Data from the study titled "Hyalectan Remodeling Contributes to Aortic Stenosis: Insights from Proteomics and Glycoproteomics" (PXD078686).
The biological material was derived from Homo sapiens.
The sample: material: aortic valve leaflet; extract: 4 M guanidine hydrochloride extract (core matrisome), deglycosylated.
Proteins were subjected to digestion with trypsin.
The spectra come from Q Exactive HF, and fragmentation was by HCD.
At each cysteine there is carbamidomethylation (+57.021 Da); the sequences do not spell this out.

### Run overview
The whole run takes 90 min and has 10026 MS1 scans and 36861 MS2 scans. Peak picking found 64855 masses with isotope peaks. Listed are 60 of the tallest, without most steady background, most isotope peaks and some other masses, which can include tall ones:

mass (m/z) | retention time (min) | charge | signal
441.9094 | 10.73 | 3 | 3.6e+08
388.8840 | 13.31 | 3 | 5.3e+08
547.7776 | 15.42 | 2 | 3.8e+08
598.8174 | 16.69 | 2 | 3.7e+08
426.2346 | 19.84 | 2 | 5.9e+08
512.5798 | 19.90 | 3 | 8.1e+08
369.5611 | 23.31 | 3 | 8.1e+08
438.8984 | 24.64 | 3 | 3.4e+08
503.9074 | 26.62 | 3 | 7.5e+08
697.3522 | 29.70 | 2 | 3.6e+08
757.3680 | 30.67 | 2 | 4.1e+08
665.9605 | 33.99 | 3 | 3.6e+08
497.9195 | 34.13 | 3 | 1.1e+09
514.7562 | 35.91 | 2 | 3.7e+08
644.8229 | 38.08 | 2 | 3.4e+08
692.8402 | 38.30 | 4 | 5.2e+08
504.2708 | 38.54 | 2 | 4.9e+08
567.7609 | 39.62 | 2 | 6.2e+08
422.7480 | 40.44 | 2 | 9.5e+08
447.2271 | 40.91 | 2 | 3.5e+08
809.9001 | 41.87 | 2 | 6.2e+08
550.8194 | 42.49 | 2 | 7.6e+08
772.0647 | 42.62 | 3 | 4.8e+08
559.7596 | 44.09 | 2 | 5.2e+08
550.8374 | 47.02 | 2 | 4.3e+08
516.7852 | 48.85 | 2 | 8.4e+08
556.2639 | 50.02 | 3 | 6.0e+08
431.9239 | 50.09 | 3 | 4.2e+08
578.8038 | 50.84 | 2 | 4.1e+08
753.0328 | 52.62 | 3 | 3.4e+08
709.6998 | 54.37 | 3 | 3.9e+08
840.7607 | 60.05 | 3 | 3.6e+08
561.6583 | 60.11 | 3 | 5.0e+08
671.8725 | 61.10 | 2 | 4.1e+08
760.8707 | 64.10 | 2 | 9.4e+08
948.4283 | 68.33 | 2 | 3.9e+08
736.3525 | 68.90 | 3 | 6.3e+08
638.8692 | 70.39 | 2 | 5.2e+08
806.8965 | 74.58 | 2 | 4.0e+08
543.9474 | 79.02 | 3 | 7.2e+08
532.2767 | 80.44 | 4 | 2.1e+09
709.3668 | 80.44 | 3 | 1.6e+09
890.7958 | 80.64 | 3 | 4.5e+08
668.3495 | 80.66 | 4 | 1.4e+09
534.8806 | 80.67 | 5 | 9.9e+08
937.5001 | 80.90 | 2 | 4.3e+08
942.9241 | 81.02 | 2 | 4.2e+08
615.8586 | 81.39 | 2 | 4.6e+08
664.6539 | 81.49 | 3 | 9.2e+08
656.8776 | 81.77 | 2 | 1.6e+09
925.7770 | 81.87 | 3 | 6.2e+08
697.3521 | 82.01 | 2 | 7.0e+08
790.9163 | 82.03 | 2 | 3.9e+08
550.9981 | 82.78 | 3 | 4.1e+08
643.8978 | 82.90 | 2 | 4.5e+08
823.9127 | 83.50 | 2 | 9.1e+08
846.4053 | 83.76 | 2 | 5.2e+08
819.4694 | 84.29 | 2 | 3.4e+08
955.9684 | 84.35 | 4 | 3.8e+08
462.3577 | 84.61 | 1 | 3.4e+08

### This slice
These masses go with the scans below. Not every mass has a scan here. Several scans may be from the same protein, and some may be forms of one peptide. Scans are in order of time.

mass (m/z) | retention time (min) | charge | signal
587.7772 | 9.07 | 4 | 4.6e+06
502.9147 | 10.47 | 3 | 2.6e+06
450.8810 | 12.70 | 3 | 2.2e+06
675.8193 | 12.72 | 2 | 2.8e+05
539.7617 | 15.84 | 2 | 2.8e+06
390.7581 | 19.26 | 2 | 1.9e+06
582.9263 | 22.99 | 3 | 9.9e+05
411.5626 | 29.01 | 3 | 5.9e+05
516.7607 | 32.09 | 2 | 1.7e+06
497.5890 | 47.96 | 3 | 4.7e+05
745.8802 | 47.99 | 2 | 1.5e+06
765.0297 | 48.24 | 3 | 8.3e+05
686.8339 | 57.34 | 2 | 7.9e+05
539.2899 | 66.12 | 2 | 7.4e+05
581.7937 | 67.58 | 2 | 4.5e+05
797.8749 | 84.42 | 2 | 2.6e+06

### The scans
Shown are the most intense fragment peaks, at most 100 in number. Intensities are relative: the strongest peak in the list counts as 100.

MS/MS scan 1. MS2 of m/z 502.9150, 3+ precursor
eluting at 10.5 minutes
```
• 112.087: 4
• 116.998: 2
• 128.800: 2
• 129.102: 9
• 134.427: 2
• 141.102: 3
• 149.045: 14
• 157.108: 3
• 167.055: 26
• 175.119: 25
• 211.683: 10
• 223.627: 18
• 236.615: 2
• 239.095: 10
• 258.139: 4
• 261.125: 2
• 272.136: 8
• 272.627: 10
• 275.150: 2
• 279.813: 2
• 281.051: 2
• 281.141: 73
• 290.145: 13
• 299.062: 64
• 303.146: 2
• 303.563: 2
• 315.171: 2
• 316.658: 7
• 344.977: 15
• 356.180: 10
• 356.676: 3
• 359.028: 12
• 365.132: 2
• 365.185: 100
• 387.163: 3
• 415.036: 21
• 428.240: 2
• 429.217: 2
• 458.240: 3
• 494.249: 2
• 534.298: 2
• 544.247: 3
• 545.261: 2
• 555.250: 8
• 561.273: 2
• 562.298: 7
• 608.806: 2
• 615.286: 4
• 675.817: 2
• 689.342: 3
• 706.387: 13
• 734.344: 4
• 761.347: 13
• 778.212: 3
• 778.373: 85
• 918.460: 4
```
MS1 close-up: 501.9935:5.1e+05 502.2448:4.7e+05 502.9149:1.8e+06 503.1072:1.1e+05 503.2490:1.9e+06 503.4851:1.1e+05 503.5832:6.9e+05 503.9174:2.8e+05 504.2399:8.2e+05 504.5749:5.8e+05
Ranking:
1) RYIETDPAN[Deamidated]RDR (near certain)
Peak labels: {"Imm-R-NH3": 112.09, "y1-H2O": 157.11, "y1": 175.12, "y3^2": 223.63, "y2-H2O": 272.14, "y4-NH3^2": 272.63, "y4^2": 281.14, "y2": 290.15, "b2-NH3": 303.15, "y5^2": 316.66, "y6-H2O^2": 356.18, "y6-NH3^2": 356.68, "y6^2": 365.19, "N[Deamidated]RD internal": 387.16, "y3-H2O": 428.24, "y3-NH3": 429.22, "y4-NH3": 544.25, "PAN[Deamidated]RD internal": 555.25, "y4": 561.27, "b4": 562.30, "y5-NH3": 615.29, "y11^2": 675.82, "b6-NH3": 761.35, "b6": 778.37}

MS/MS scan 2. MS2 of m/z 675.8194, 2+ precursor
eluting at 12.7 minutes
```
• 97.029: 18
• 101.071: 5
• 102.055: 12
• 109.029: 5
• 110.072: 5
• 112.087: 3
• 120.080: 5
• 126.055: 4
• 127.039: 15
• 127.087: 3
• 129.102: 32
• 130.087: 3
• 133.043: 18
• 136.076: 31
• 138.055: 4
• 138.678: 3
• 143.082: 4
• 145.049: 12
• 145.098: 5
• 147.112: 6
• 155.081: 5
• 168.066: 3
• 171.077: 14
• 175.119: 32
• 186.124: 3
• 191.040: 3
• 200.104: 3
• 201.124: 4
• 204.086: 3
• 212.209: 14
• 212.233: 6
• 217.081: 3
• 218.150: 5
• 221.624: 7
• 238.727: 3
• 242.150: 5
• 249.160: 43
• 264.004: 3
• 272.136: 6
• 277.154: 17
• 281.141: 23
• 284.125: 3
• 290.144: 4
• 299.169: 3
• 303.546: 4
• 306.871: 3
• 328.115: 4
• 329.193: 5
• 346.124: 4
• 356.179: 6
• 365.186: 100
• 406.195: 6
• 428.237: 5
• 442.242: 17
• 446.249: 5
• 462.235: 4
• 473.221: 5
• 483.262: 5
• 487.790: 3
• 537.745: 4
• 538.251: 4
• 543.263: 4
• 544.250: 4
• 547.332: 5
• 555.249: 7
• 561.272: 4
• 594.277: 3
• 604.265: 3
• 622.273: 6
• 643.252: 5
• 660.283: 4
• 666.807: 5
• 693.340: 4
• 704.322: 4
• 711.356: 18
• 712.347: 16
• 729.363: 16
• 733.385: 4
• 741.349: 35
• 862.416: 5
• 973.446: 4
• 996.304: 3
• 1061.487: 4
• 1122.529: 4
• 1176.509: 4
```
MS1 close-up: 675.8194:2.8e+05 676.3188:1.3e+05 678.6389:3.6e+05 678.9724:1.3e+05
Compared with scan 1, the neutral mass is about 156.10 Da lighter. The peaks in common include that scan's y1, y2, y4 and y6^2. Shifted by that mass: scan 1's b4 to 406.20 (b3 here), b6 to 622.27 (b5 here).
Ranking:
1) YIETDPAN[Deamidated]RDR (near certain)
Peak labels: {"Imm-E": 102.06, "Imm-R-NH3": 112.09, "Imm-Y": 136.08, "y1": 175.12, "TD internal": 217.08, "a2": 249.16, "y2-H2O": 272.14, "b2": 277.15, "DPA internal": 284.13, "y2": 290.14, "ETD-H2O internal": 328.12, "ETD internal": 346.12, "y6-H2O^2": 356.18, "y6^2": 365.19, "b3": 406.20, "y3-H2O": 428.24, "y3": 446.25, "y8^2": 473.22, "y9^2": 537.75, "y9^2 iso1": 538.25, "y4-H2O": 543.26, "y4-NH3": 544.25, "PAN[Deamidated]RD internal": 555.25, "y4": 561.27, "y10^2": 594.28, "b5-H2O": 604.27, "b5": 622.27, "precursor-H2O^2": 666.81, "y6-H2O": 711.36, "y6-NH3": 712.35, "y6": 729.36, "b9": 1061.49, "b10": 1176.51}

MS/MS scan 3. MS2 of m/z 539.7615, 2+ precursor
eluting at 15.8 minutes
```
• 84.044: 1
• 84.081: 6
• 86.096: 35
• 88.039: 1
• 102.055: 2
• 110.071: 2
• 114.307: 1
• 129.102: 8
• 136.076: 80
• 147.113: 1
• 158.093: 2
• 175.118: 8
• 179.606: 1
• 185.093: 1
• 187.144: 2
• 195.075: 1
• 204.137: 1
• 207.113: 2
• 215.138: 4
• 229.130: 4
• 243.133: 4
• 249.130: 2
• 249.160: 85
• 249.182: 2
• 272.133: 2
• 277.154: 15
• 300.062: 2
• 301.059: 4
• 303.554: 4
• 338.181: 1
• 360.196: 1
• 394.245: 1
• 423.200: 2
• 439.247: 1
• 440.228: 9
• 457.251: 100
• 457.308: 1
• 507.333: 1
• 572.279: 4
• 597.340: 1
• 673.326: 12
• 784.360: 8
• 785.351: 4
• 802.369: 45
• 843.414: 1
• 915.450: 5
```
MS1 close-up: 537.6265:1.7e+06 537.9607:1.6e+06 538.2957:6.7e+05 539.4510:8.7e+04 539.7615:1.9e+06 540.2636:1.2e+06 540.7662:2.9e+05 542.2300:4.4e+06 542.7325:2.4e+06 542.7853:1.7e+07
Against scan 2, the neutral mass is about 272.12 Da lighter. The peaks in common include scan 2's b2 and y1. Moved by the same mass, divided by the ion's charge: scan 2's y6 to 457.25 (y4 here), y6^2 to 229.13 (y4^2 here).
Ranking:
1) YIETDPANR (near certain)
Peak labels: {"Imm-E-H2O": 84.04, "Imm-L/I": 86.10, "Imm-D": 88.04, "Imm-E": 102.06, "Imm-Y": 136.08, "y1-NH3": 158.09, "y1": 175.12, "IE-CO internal": 215.14, "y4^2": 229.13, "IE internal": 243.13, "a2": 249.16, "y2-NH3": 272.13, "b2": 277.15, "y3": 360.20, "y4-NH3": 440.23, "y4": 457.25, "y5": 572.28, "y6": 673.33, "y7-H2O": 784.36, "y7": 802.37, "y8": 915.45}

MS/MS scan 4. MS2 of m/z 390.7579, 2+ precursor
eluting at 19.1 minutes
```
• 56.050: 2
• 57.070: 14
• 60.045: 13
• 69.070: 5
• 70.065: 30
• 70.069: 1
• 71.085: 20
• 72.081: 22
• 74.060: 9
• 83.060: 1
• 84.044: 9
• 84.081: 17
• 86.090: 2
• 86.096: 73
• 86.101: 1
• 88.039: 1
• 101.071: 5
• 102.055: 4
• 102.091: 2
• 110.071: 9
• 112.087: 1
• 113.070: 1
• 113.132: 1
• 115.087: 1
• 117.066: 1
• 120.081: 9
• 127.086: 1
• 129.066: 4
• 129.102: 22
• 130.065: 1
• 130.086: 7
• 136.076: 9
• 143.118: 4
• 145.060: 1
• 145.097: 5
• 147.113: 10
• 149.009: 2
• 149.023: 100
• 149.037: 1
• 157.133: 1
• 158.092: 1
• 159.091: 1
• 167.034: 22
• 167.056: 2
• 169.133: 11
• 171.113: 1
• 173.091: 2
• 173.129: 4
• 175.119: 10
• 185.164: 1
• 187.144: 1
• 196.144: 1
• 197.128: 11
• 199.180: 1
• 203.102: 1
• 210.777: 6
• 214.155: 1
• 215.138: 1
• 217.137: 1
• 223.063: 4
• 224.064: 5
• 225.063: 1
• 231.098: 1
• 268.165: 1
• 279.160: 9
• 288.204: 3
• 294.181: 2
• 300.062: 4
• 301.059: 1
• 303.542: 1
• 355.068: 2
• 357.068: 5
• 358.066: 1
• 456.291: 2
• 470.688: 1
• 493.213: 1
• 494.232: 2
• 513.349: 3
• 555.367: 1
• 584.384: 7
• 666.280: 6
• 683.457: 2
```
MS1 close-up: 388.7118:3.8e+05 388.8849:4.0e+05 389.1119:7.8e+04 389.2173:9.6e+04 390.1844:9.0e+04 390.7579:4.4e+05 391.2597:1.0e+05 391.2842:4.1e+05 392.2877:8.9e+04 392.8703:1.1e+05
Ranking: not identified

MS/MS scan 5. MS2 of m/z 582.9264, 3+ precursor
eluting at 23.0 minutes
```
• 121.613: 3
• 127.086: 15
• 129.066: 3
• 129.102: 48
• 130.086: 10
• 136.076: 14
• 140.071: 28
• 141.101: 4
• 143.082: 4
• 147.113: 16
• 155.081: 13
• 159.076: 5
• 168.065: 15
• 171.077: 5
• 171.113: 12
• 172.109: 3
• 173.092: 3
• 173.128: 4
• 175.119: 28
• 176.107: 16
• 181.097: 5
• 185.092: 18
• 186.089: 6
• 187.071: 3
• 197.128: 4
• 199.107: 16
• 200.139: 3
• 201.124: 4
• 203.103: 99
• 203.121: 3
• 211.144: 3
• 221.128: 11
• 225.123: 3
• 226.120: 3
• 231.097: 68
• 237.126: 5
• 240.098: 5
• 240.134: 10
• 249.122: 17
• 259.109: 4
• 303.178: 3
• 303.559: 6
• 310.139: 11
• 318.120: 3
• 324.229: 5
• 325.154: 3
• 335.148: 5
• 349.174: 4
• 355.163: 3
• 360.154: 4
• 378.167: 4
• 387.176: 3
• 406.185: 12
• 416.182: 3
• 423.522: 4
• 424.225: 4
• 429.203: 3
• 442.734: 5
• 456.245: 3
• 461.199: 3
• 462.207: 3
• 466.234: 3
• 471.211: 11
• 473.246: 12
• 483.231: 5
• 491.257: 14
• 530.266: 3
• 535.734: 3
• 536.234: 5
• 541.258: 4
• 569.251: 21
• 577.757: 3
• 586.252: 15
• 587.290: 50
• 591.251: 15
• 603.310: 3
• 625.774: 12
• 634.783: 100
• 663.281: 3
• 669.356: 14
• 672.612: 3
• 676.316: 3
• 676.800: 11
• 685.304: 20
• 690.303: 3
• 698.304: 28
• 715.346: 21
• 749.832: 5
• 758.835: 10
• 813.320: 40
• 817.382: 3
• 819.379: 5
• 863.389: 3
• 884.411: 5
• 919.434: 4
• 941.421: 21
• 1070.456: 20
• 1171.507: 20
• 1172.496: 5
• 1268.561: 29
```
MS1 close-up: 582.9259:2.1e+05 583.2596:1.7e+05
Ranking:
1) TEFTPTEKDEYACR (near certain)
Peak labels: {"Imm-Y": 136.08, "TP-CO internal": 171.11, "y1": 175.12, "TP-H2O internal": 181.10, "TP internal": 199.11, "a2": 203.10, "FT-CO internal": 221.13, "b2": 231.10, "FT internal": 249.12, "y2-NH3": 318.12, "y2": 335.15, "b3-H2O": 360.15, "b3": 378.17, "y3": 406.19, "PTEK internal": 456.25, "b4-H2O": 461.20, "y7-H2O^2": 462.21, "y7^2": 471.21, "y8^2": 535.73, "KDEY internal": 536.23, "y4": 569.25, "y9^2": 586.25, "y10-H2O^2": 625.77, "y10^2": 634.78, "y11-NH3^2": 676.80, "y11^2": 685.30, "y5": 698.30, "y12-H2O^2": 749.83, "y12^2": 758.84, "y6": 813.32, "y7": 941.42, "y8": 1070.46, "y9": 1171.51, "y10": 1268.56}

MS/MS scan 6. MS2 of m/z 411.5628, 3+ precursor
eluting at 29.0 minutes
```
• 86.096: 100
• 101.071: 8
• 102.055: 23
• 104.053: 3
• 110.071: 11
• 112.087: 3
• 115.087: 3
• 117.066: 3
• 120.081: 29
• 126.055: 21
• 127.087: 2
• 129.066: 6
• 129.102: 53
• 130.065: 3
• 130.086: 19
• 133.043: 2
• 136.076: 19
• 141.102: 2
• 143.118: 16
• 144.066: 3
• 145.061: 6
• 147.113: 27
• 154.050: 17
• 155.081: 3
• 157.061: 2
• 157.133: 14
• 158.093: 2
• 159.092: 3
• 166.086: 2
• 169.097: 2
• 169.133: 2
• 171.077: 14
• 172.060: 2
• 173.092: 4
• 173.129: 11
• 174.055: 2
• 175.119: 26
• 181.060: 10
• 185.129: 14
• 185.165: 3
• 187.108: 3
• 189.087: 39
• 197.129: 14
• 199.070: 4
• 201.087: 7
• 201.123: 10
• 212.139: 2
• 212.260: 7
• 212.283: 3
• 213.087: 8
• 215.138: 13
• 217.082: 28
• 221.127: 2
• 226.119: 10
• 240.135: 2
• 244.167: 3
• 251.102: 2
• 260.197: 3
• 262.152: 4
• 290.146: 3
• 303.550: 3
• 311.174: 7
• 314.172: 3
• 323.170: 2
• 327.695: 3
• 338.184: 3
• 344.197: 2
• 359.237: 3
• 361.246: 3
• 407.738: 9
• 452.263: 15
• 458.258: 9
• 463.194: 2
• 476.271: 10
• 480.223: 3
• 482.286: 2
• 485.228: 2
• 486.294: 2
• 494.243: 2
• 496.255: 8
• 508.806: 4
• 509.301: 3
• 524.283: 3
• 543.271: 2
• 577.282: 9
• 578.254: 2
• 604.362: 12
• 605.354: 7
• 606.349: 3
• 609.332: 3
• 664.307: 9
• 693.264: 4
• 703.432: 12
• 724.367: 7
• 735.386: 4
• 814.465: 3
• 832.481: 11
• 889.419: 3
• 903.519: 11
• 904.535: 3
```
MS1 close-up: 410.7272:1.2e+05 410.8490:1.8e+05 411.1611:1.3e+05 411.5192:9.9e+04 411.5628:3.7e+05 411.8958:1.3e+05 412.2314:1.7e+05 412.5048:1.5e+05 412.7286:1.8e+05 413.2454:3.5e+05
Ranking:
1) SELAEVKDTLK (near certain)
Peak labels: {"Imm-L/I": 86.10, "Imm-E": 102.06, "y1-H2O": 129.10, "y1-NH3": 130.09, "y1": 147.11, "a2": 189.09, "b2-H2O": 199.07, "b2": 217.08, "y2": 260.20, "ELA internal": 314.17, "y3": 361.25, "y7-H2O^2": 407.74, "y8^2": 452.26, "y4-H2O": 458.26, "y4": 476.27, "y9^2": 508.81, "y5": 604.36, "y6": 703.43, "y7-H2O": 814.47, "y7": 832.48, "y8": 903.52}

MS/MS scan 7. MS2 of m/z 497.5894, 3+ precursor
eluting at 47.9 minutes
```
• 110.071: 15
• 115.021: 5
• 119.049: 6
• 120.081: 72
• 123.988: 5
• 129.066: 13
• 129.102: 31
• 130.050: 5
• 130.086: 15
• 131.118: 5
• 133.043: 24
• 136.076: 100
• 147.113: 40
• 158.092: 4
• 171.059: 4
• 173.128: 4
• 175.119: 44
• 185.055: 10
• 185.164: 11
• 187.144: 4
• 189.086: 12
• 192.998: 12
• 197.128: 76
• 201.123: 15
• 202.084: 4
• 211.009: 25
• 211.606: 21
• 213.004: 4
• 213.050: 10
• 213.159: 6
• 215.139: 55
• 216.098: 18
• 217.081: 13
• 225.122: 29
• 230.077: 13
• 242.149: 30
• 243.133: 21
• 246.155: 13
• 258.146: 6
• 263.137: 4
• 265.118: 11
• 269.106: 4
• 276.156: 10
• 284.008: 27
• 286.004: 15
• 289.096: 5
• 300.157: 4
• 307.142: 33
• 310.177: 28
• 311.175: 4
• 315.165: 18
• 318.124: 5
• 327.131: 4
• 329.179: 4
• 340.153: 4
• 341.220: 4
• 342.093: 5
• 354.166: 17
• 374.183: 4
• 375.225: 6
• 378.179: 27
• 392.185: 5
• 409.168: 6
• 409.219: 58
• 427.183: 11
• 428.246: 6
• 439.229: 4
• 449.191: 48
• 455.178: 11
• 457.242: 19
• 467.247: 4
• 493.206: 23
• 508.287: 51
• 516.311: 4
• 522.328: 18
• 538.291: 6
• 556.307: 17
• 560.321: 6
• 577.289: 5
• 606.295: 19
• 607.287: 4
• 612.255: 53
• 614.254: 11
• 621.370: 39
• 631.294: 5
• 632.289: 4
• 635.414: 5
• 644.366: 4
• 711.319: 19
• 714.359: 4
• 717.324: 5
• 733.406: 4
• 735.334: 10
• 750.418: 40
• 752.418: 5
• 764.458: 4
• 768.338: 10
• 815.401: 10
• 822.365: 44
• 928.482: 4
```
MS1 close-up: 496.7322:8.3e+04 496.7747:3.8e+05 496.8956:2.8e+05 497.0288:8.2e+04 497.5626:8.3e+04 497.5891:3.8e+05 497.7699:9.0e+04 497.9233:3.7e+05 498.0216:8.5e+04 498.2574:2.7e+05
Ranking:
1) LQSQVISELDACK (near certain)
Peak labels: {"y1-H2O": 129.10, "y1-NH3": 130.09, "Imm-C(cam)": 133.04, "y1": 147.11, "b2-NH3": 225.12, "b2": 242.15, "LDA internal": 300.16, "y2": 307.14, "b3-H2O": 311.18, "SQV internal": 315.17, "b3": 329.18, "QVI internal": 341.22, "y3": 378.18, "SQVI internal": 428.25, "b4-H2O": 439.23, "b4": 457.24, "y4": 493.21, "b5-H2O": 538.29, "b5": 556.31, "y5": 606.30, "y6-H2O": 717.32, "y6": 735.33, "y7": 822.37}

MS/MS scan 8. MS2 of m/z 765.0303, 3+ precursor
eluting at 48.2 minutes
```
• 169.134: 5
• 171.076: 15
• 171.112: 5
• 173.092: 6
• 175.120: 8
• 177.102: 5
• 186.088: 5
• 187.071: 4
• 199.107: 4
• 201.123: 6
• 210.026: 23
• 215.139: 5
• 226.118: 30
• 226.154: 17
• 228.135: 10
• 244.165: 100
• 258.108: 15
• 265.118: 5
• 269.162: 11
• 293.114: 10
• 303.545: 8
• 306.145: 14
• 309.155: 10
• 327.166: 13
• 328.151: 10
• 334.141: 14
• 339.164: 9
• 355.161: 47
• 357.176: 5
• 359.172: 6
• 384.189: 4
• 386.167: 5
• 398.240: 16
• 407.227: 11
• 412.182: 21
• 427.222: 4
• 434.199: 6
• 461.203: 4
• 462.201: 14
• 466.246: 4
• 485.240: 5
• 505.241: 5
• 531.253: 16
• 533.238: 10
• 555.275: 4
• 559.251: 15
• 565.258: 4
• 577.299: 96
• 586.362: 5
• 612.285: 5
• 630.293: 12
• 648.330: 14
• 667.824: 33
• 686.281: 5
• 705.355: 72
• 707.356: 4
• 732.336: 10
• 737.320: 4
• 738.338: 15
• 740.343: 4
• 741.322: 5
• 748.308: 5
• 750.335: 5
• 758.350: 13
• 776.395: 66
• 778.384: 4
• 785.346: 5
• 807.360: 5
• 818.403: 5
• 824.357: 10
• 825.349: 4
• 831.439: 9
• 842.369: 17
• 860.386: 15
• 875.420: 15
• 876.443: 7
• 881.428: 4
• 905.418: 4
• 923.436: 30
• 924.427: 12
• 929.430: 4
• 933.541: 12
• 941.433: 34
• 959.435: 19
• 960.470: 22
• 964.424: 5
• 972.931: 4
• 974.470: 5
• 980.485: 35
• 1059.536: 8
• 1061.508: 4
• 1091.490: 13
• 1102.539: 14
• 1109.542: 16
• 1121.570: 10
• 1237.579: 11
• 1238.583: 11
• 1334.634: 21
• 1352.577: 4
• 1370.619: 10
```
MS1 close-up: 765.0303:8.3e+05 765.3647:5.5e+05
Ranking:
1) GVDGQTGSGTVPGAEGFAGAP[Oxidation]GYPK (likely)
Peak labels: {"P[Oxidation]G internal": 171.08, "GQ internal": 186.09, "EG internal": 187.07, "TV internal": 201.12, "PGA internal": 226.12, "y2-H2O": 226.15, "y2": 244.17, "GAE internal": 258.11, "EGF internal": 334.14, "PGAE internal": 355.16, "y3": 407.23, "PGAEG internal": 412.18, "y11^2": 555.28, "PGAEGF internal": 559.25, "y5": 577.30, "y6": 648.33, "y14^2": 667.82, "y7": 705.36, "b9-H2O": 741.32, "y8": 776.40, "b10-H2O": 842.37, "b10": 860.39, "b11-H2O": 941.43, "b11": 959.44, "y21-NH3^2": 974.47, "y10": 980.49, "y11": 1109.54, "y13": 1237.58, "y13 iso1": 1238.58, "y14": 1334.63, "b16": 1370.62}

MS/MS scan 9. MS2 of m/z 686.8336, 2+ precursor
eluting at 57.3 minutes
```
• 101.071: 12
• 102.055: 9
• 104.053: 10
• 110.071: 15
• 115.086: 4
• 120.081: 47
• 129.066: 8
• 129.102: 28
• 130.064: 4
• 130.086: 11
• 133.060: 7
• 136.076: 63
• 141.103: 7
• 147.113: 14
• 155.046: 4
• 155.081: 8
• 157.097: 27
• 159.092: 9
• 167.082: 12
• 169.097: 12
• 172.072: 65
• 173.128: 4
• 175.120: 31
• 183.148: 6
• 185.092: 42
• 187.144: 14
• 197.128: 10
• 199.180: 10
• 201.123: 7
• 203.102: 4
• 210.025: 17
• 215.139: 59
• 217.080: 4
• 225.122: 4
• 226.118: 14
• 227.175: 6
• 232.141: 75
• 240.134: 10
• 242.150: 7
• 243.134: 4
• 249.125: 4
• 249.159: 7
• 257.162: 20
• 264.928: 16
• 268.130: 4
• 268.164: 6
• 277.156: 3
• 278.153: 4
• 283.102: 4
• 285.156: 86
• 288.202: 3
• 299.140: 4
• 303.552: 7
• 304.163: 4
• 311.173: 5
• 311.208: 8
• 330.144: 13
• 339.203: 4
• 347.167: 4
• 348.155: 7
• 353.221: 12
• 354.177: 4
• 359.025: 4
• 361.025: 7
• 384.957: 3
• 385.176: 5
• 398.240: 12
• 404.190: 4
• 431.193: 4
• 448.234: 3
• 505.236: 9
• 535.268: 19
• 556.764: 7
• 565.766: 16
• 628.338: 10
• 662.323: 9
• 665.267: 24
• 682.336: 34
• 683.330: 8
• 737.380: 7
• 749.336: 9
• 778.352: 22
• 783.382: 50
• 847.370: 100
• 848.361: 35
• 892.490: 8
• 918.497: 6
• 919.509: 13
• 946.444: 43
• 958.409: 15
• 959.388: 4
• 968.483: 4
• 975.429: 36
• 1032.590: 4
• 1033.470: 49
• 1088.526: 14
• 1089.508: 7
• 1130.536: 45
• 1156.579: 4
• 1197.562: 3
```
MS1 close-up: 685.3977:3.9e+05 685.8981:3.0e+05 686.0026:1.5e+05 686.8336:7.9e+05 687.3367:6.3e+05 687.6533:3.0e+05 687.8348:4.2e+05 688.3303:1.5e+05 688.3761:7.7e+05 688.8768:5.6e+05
Ranking:
1) EIPSYTFSCIR (near certain)
Peak labels: {"a1": 102.06, "Imm-F": 120.08, "Imm-Y": 136.08, "y1": 175.12, "a2": 215.14, "b2-H2O": 225.12, "b2": 243.13, "y2": 288.20, "PSY-H2O internal": 330.14, "PSY internal": 348.16, "y3": 448.23, "y4": 535.27, "y9-H2O^2": 556.76, "y9^2": 565.77, "y5": 682.34, "y6": 783.38, "y7": 946.44, "y8": 1033.47, "y9": 1130.54}

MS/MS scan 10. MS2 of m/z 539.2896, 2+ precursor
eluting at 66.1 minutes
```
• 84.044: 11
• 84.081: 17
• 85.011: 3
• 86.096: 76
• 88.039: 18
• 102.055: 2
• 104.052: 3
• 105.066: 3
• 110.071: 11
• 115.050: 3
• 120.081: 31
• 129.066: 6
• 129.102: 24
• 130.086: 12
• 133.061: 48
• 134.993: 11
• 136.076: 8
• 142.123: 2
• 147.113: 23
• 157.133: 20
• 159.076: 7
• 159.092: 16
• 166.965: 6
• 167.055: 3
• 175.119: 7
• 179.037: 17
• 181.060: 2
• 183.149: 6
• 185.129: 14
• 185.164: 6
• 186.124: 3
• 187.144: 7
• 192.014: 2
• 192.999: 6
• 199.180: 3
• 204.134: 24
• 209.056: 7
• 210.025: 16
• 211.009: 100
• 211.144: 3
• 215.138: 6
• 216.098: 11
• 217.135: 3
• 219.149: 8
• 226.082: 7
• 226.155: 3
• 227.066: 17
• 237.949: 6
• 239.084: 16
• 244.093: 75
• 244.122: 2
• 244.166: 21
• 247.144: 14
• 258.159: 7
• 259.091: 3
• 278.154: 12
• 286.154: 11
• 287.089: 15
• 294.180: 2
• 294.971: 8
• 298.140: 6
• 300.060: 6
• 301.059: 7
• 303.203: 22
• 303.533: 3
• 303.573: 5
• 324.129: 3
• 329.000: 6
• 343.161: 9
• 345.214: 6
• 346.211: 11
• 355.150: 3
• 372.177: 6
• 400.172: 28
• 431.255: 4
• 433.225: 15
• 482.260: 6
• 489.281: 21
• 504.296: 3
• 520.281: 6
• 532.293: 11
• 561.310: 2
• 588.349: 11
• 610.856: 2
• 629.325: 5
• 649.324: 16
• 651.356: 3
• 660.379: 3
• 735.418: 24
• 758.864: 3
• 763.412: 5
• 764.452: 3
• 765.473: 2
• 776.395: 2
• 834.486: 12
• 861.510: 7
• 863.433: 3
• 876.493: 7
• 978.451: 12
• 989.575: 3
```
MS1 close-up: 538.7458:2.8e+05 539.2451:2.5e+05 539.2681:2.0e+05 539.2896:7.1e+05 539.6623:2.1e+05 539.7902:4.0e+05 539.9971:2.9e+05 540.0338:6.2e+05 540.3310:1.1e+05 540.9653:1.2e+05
Ranking:
1) DQVFVWVGK (near certain)
Peak labels: {"Imm-Q-NH3": 84.04, "Imm-K-NH3": 84.08, "a1": 88.04, "Imm-F": 120.08, "y1-H2O": 129.10, "y1-NH3": 130.09, "y1": 147.11, "Imm-W": 159.09, "y2-H2O": 186.12, "y2": 204.13, "a2": 216.10, "b2-H2O": 226.08, "b2-NH3": 227.07, "b2": 244.09, "y3": 303.20, "b3": 343.16, "VFV internal": 346.21, "FVW internal": 433.23, "y4": 489.28, "VFVW internal": 532.29, "y5": 588.35, "y6": 735.42, "y7": 834.49}

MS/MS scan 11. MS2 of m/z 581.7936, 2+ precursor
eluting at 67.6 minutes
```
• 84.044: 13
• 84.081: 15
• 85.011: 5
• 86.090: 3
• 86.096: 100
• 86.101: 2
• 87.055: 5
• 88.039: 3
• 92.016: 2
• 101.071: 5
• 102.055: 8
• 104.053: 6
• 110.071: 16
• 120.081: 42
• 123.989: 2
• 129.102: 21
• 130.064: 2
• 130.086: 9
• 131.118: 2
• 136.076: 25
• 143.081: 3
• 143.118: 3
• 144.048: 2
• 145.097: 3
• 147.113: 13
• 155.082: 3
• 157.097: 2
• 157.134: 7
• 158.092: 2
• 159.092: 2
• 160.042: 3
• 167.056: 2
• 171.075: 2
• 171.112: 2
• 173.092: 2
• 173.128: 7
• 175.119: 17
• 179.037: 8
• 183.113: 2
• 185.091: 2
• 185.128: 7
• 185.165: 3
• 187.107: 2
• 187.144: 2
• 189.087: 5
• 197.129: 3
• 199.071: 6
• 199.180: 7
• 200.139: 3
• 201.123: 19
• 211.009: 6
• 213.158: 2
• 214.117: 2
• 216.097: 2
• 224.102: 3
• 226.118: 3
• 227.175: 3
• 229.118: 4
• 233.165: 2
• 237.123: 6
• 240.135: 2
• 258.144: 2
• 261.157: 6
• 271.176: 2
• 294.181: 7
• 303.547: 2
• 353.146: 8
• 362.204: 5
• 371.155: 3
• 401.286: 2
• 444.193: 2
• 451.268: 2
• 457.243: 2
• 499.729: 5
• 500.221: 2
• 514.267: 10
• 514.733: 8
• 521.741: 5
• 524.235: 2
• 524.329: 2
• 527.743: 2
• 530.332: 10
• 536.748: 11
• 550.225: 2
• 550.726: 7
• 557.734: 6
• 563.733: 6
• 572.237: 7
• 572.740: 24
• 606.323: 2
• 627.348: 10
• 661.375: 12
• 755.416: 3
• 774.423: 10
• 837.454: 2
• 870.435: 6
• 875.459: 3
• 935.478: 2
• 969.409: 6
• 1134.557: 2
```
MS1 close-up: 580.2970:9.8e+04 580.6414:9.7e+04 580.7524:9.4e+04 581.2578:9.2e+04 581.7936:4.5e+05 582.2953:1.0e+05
Ranking:
1) ESATFLGYFK (very likely)
Peak labels: {"Imm-E-H2O": 84.04, "Imm-K-NH3": 84.08, "Imm-L/I": 86.10, "a1": 102.06, "Imm-F": 120.08, "y1-H2O": 129.10, "y1-NH3": 130.09, "Imm-Y": 136.08, "y1": 147.11, "a2": 189.09, "b2-H2O": 199.07, "y2": 294.18, "b4-H2O": 371.16, "y3": 457.24, "y4": 514.27, "y5": 627.35, "y6": 774.42, "y7": 875.46}

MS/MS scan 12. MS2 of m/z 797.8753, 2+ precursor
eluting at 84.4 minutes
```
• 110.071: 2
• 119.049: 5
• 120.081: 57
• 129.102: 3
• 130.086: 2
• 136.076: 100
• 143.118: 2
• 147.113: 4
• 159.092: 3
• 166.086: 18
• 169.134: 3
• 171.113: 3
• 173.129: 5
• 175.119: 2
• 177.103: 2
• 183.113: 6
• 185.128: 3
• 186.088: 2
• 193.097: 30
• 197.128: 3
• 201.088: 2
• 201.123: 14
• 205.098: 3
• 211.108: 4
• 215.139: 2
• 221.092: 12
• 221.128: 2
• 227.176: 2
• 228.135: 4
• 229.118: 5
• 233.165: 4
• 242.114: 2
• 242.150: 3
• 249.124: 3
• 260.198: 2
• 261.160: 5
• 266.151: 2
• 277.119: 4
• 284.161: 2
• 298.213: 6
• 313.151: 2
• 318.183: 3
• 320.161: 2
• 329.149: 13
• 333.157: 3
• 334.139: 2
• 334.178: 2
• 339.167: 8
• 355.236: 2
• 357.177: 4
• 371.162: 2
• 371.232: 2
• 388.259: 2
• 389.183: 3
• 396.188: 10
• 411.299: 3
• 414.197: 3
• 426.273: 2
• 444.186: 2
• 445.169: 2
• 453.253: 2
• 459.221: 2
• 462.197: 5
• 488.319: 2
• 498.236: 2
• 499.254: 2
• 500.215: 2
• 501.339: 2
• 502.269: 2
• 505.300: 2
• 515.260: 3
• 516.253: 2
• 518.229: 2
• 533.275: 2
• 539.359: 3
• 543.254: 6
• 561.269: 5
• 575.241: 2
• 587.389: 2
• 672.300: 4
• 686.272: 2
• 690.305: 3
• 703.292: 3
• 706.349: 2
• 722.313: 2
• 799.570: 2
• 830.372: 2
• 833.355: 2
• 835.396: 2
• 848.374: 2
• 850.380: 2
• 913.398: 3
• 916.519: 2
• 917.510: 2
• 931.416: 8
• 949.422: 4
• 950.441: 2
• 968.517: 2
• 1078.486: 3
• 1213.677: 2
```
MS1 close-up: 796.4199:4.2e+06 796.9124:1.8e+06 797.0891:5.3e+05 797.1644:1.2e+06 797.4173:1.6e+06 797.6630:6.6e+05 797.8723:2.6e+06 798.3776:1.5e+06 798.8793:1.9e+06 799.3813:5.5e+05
Ranking:
1) EVQGFESATFLGYF (near certain)
Peak labels: {"Imm-F": 120.08, "Imm-Y": 136.08, "LG-CO internal": 143.12, "y1": 166.09, "LG internal": 171.11, "GF-CO internal": 177.10, "QG internal": 186.09, "GY-CO internal": 193.10, "a2": 201.12, "GF internal": 205.10, "b2-H2O": 211.11, "GY internal": 221.09, "TF-CO internal": 221.13, "VQ internal": 228.14, "b2": 229.12, "FL-CO internal": 233.17, "TF internal": 249.12, "FL internal": 261.16, "FE internal": 277.12, "FLG internal": 318.18, "ATF internal": 320.16, "y2": 329.15, "QGF internal": 333.16, "GFE internal": 334.14, "LGY internal": 334.18, "b3-H2O": 339.17, "b3": 357.18, "b4-H2O": 396.19, "b4": 414.20, "QGFE internal": 462.20, "y4": 499.25, "b5-H2O": 543.25, "b5": 561.27, "b6-H2O": 672.30, "b6": 690.31, "b8-H2O": 830.37, "b8": 848.37, "b9-H2O": 931.42, "b9": 949.42, "b10-H2O": 1078.49}

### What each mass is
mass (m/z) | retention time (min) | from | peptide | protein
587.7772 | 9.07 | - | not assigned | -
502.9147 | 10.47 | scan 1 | RYIETDPAN[Deamidated]RDR | GSN
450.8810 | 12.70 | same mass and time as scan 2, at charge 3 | YIETDPAN[Deamidated]RDR | GSN
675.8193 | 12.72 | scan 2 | YIETDPAN[Deamidated]RDR | GSN
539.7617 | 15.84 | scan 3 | YIETDPANR | GSN
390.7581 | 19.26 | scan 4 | not assigned | -
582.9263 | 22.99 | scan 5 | TEFTPTEKDEYACR | B2M
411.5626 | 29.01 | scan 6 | SELAEVKDTLK | EMILIN2
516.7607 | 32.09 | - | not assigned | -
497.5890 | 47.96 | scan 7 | LQSQVISELDACK | EMILIN2
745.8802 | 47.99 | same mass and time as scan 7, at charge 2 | LQSQVISELDACK | EMILIN2
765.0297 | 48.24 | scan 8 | GVDGQTGSGTVPGAEGFAGAP[Oxidation]GYPK (uncertain) | EMILIN2, if the peptide is right
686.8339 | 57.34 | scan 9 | EIPSYTFSCIR | ECM2
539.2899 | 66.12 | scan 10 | DQVFVWVGK | GSN
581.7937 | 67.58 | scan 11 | ESATFLGYFK | GSN
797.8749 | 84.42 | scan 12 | EVQGFESATFLGYF | GSN

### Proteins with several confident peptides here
- Scans 1, 2, 3, 10, 11 and 12: 6 peptides of Gelsolin (GSN, P06396). These scans cover residues 148-162, 705-713 and 729-740 of its 782 residues.
- Scans 6 and 7: 2 peptides of EMILIN-2 (EMILIN2, Q9BXX0). These scans cover residues 264-274 and 677-689 of its 1053 residues. Scan 8 may belong here too.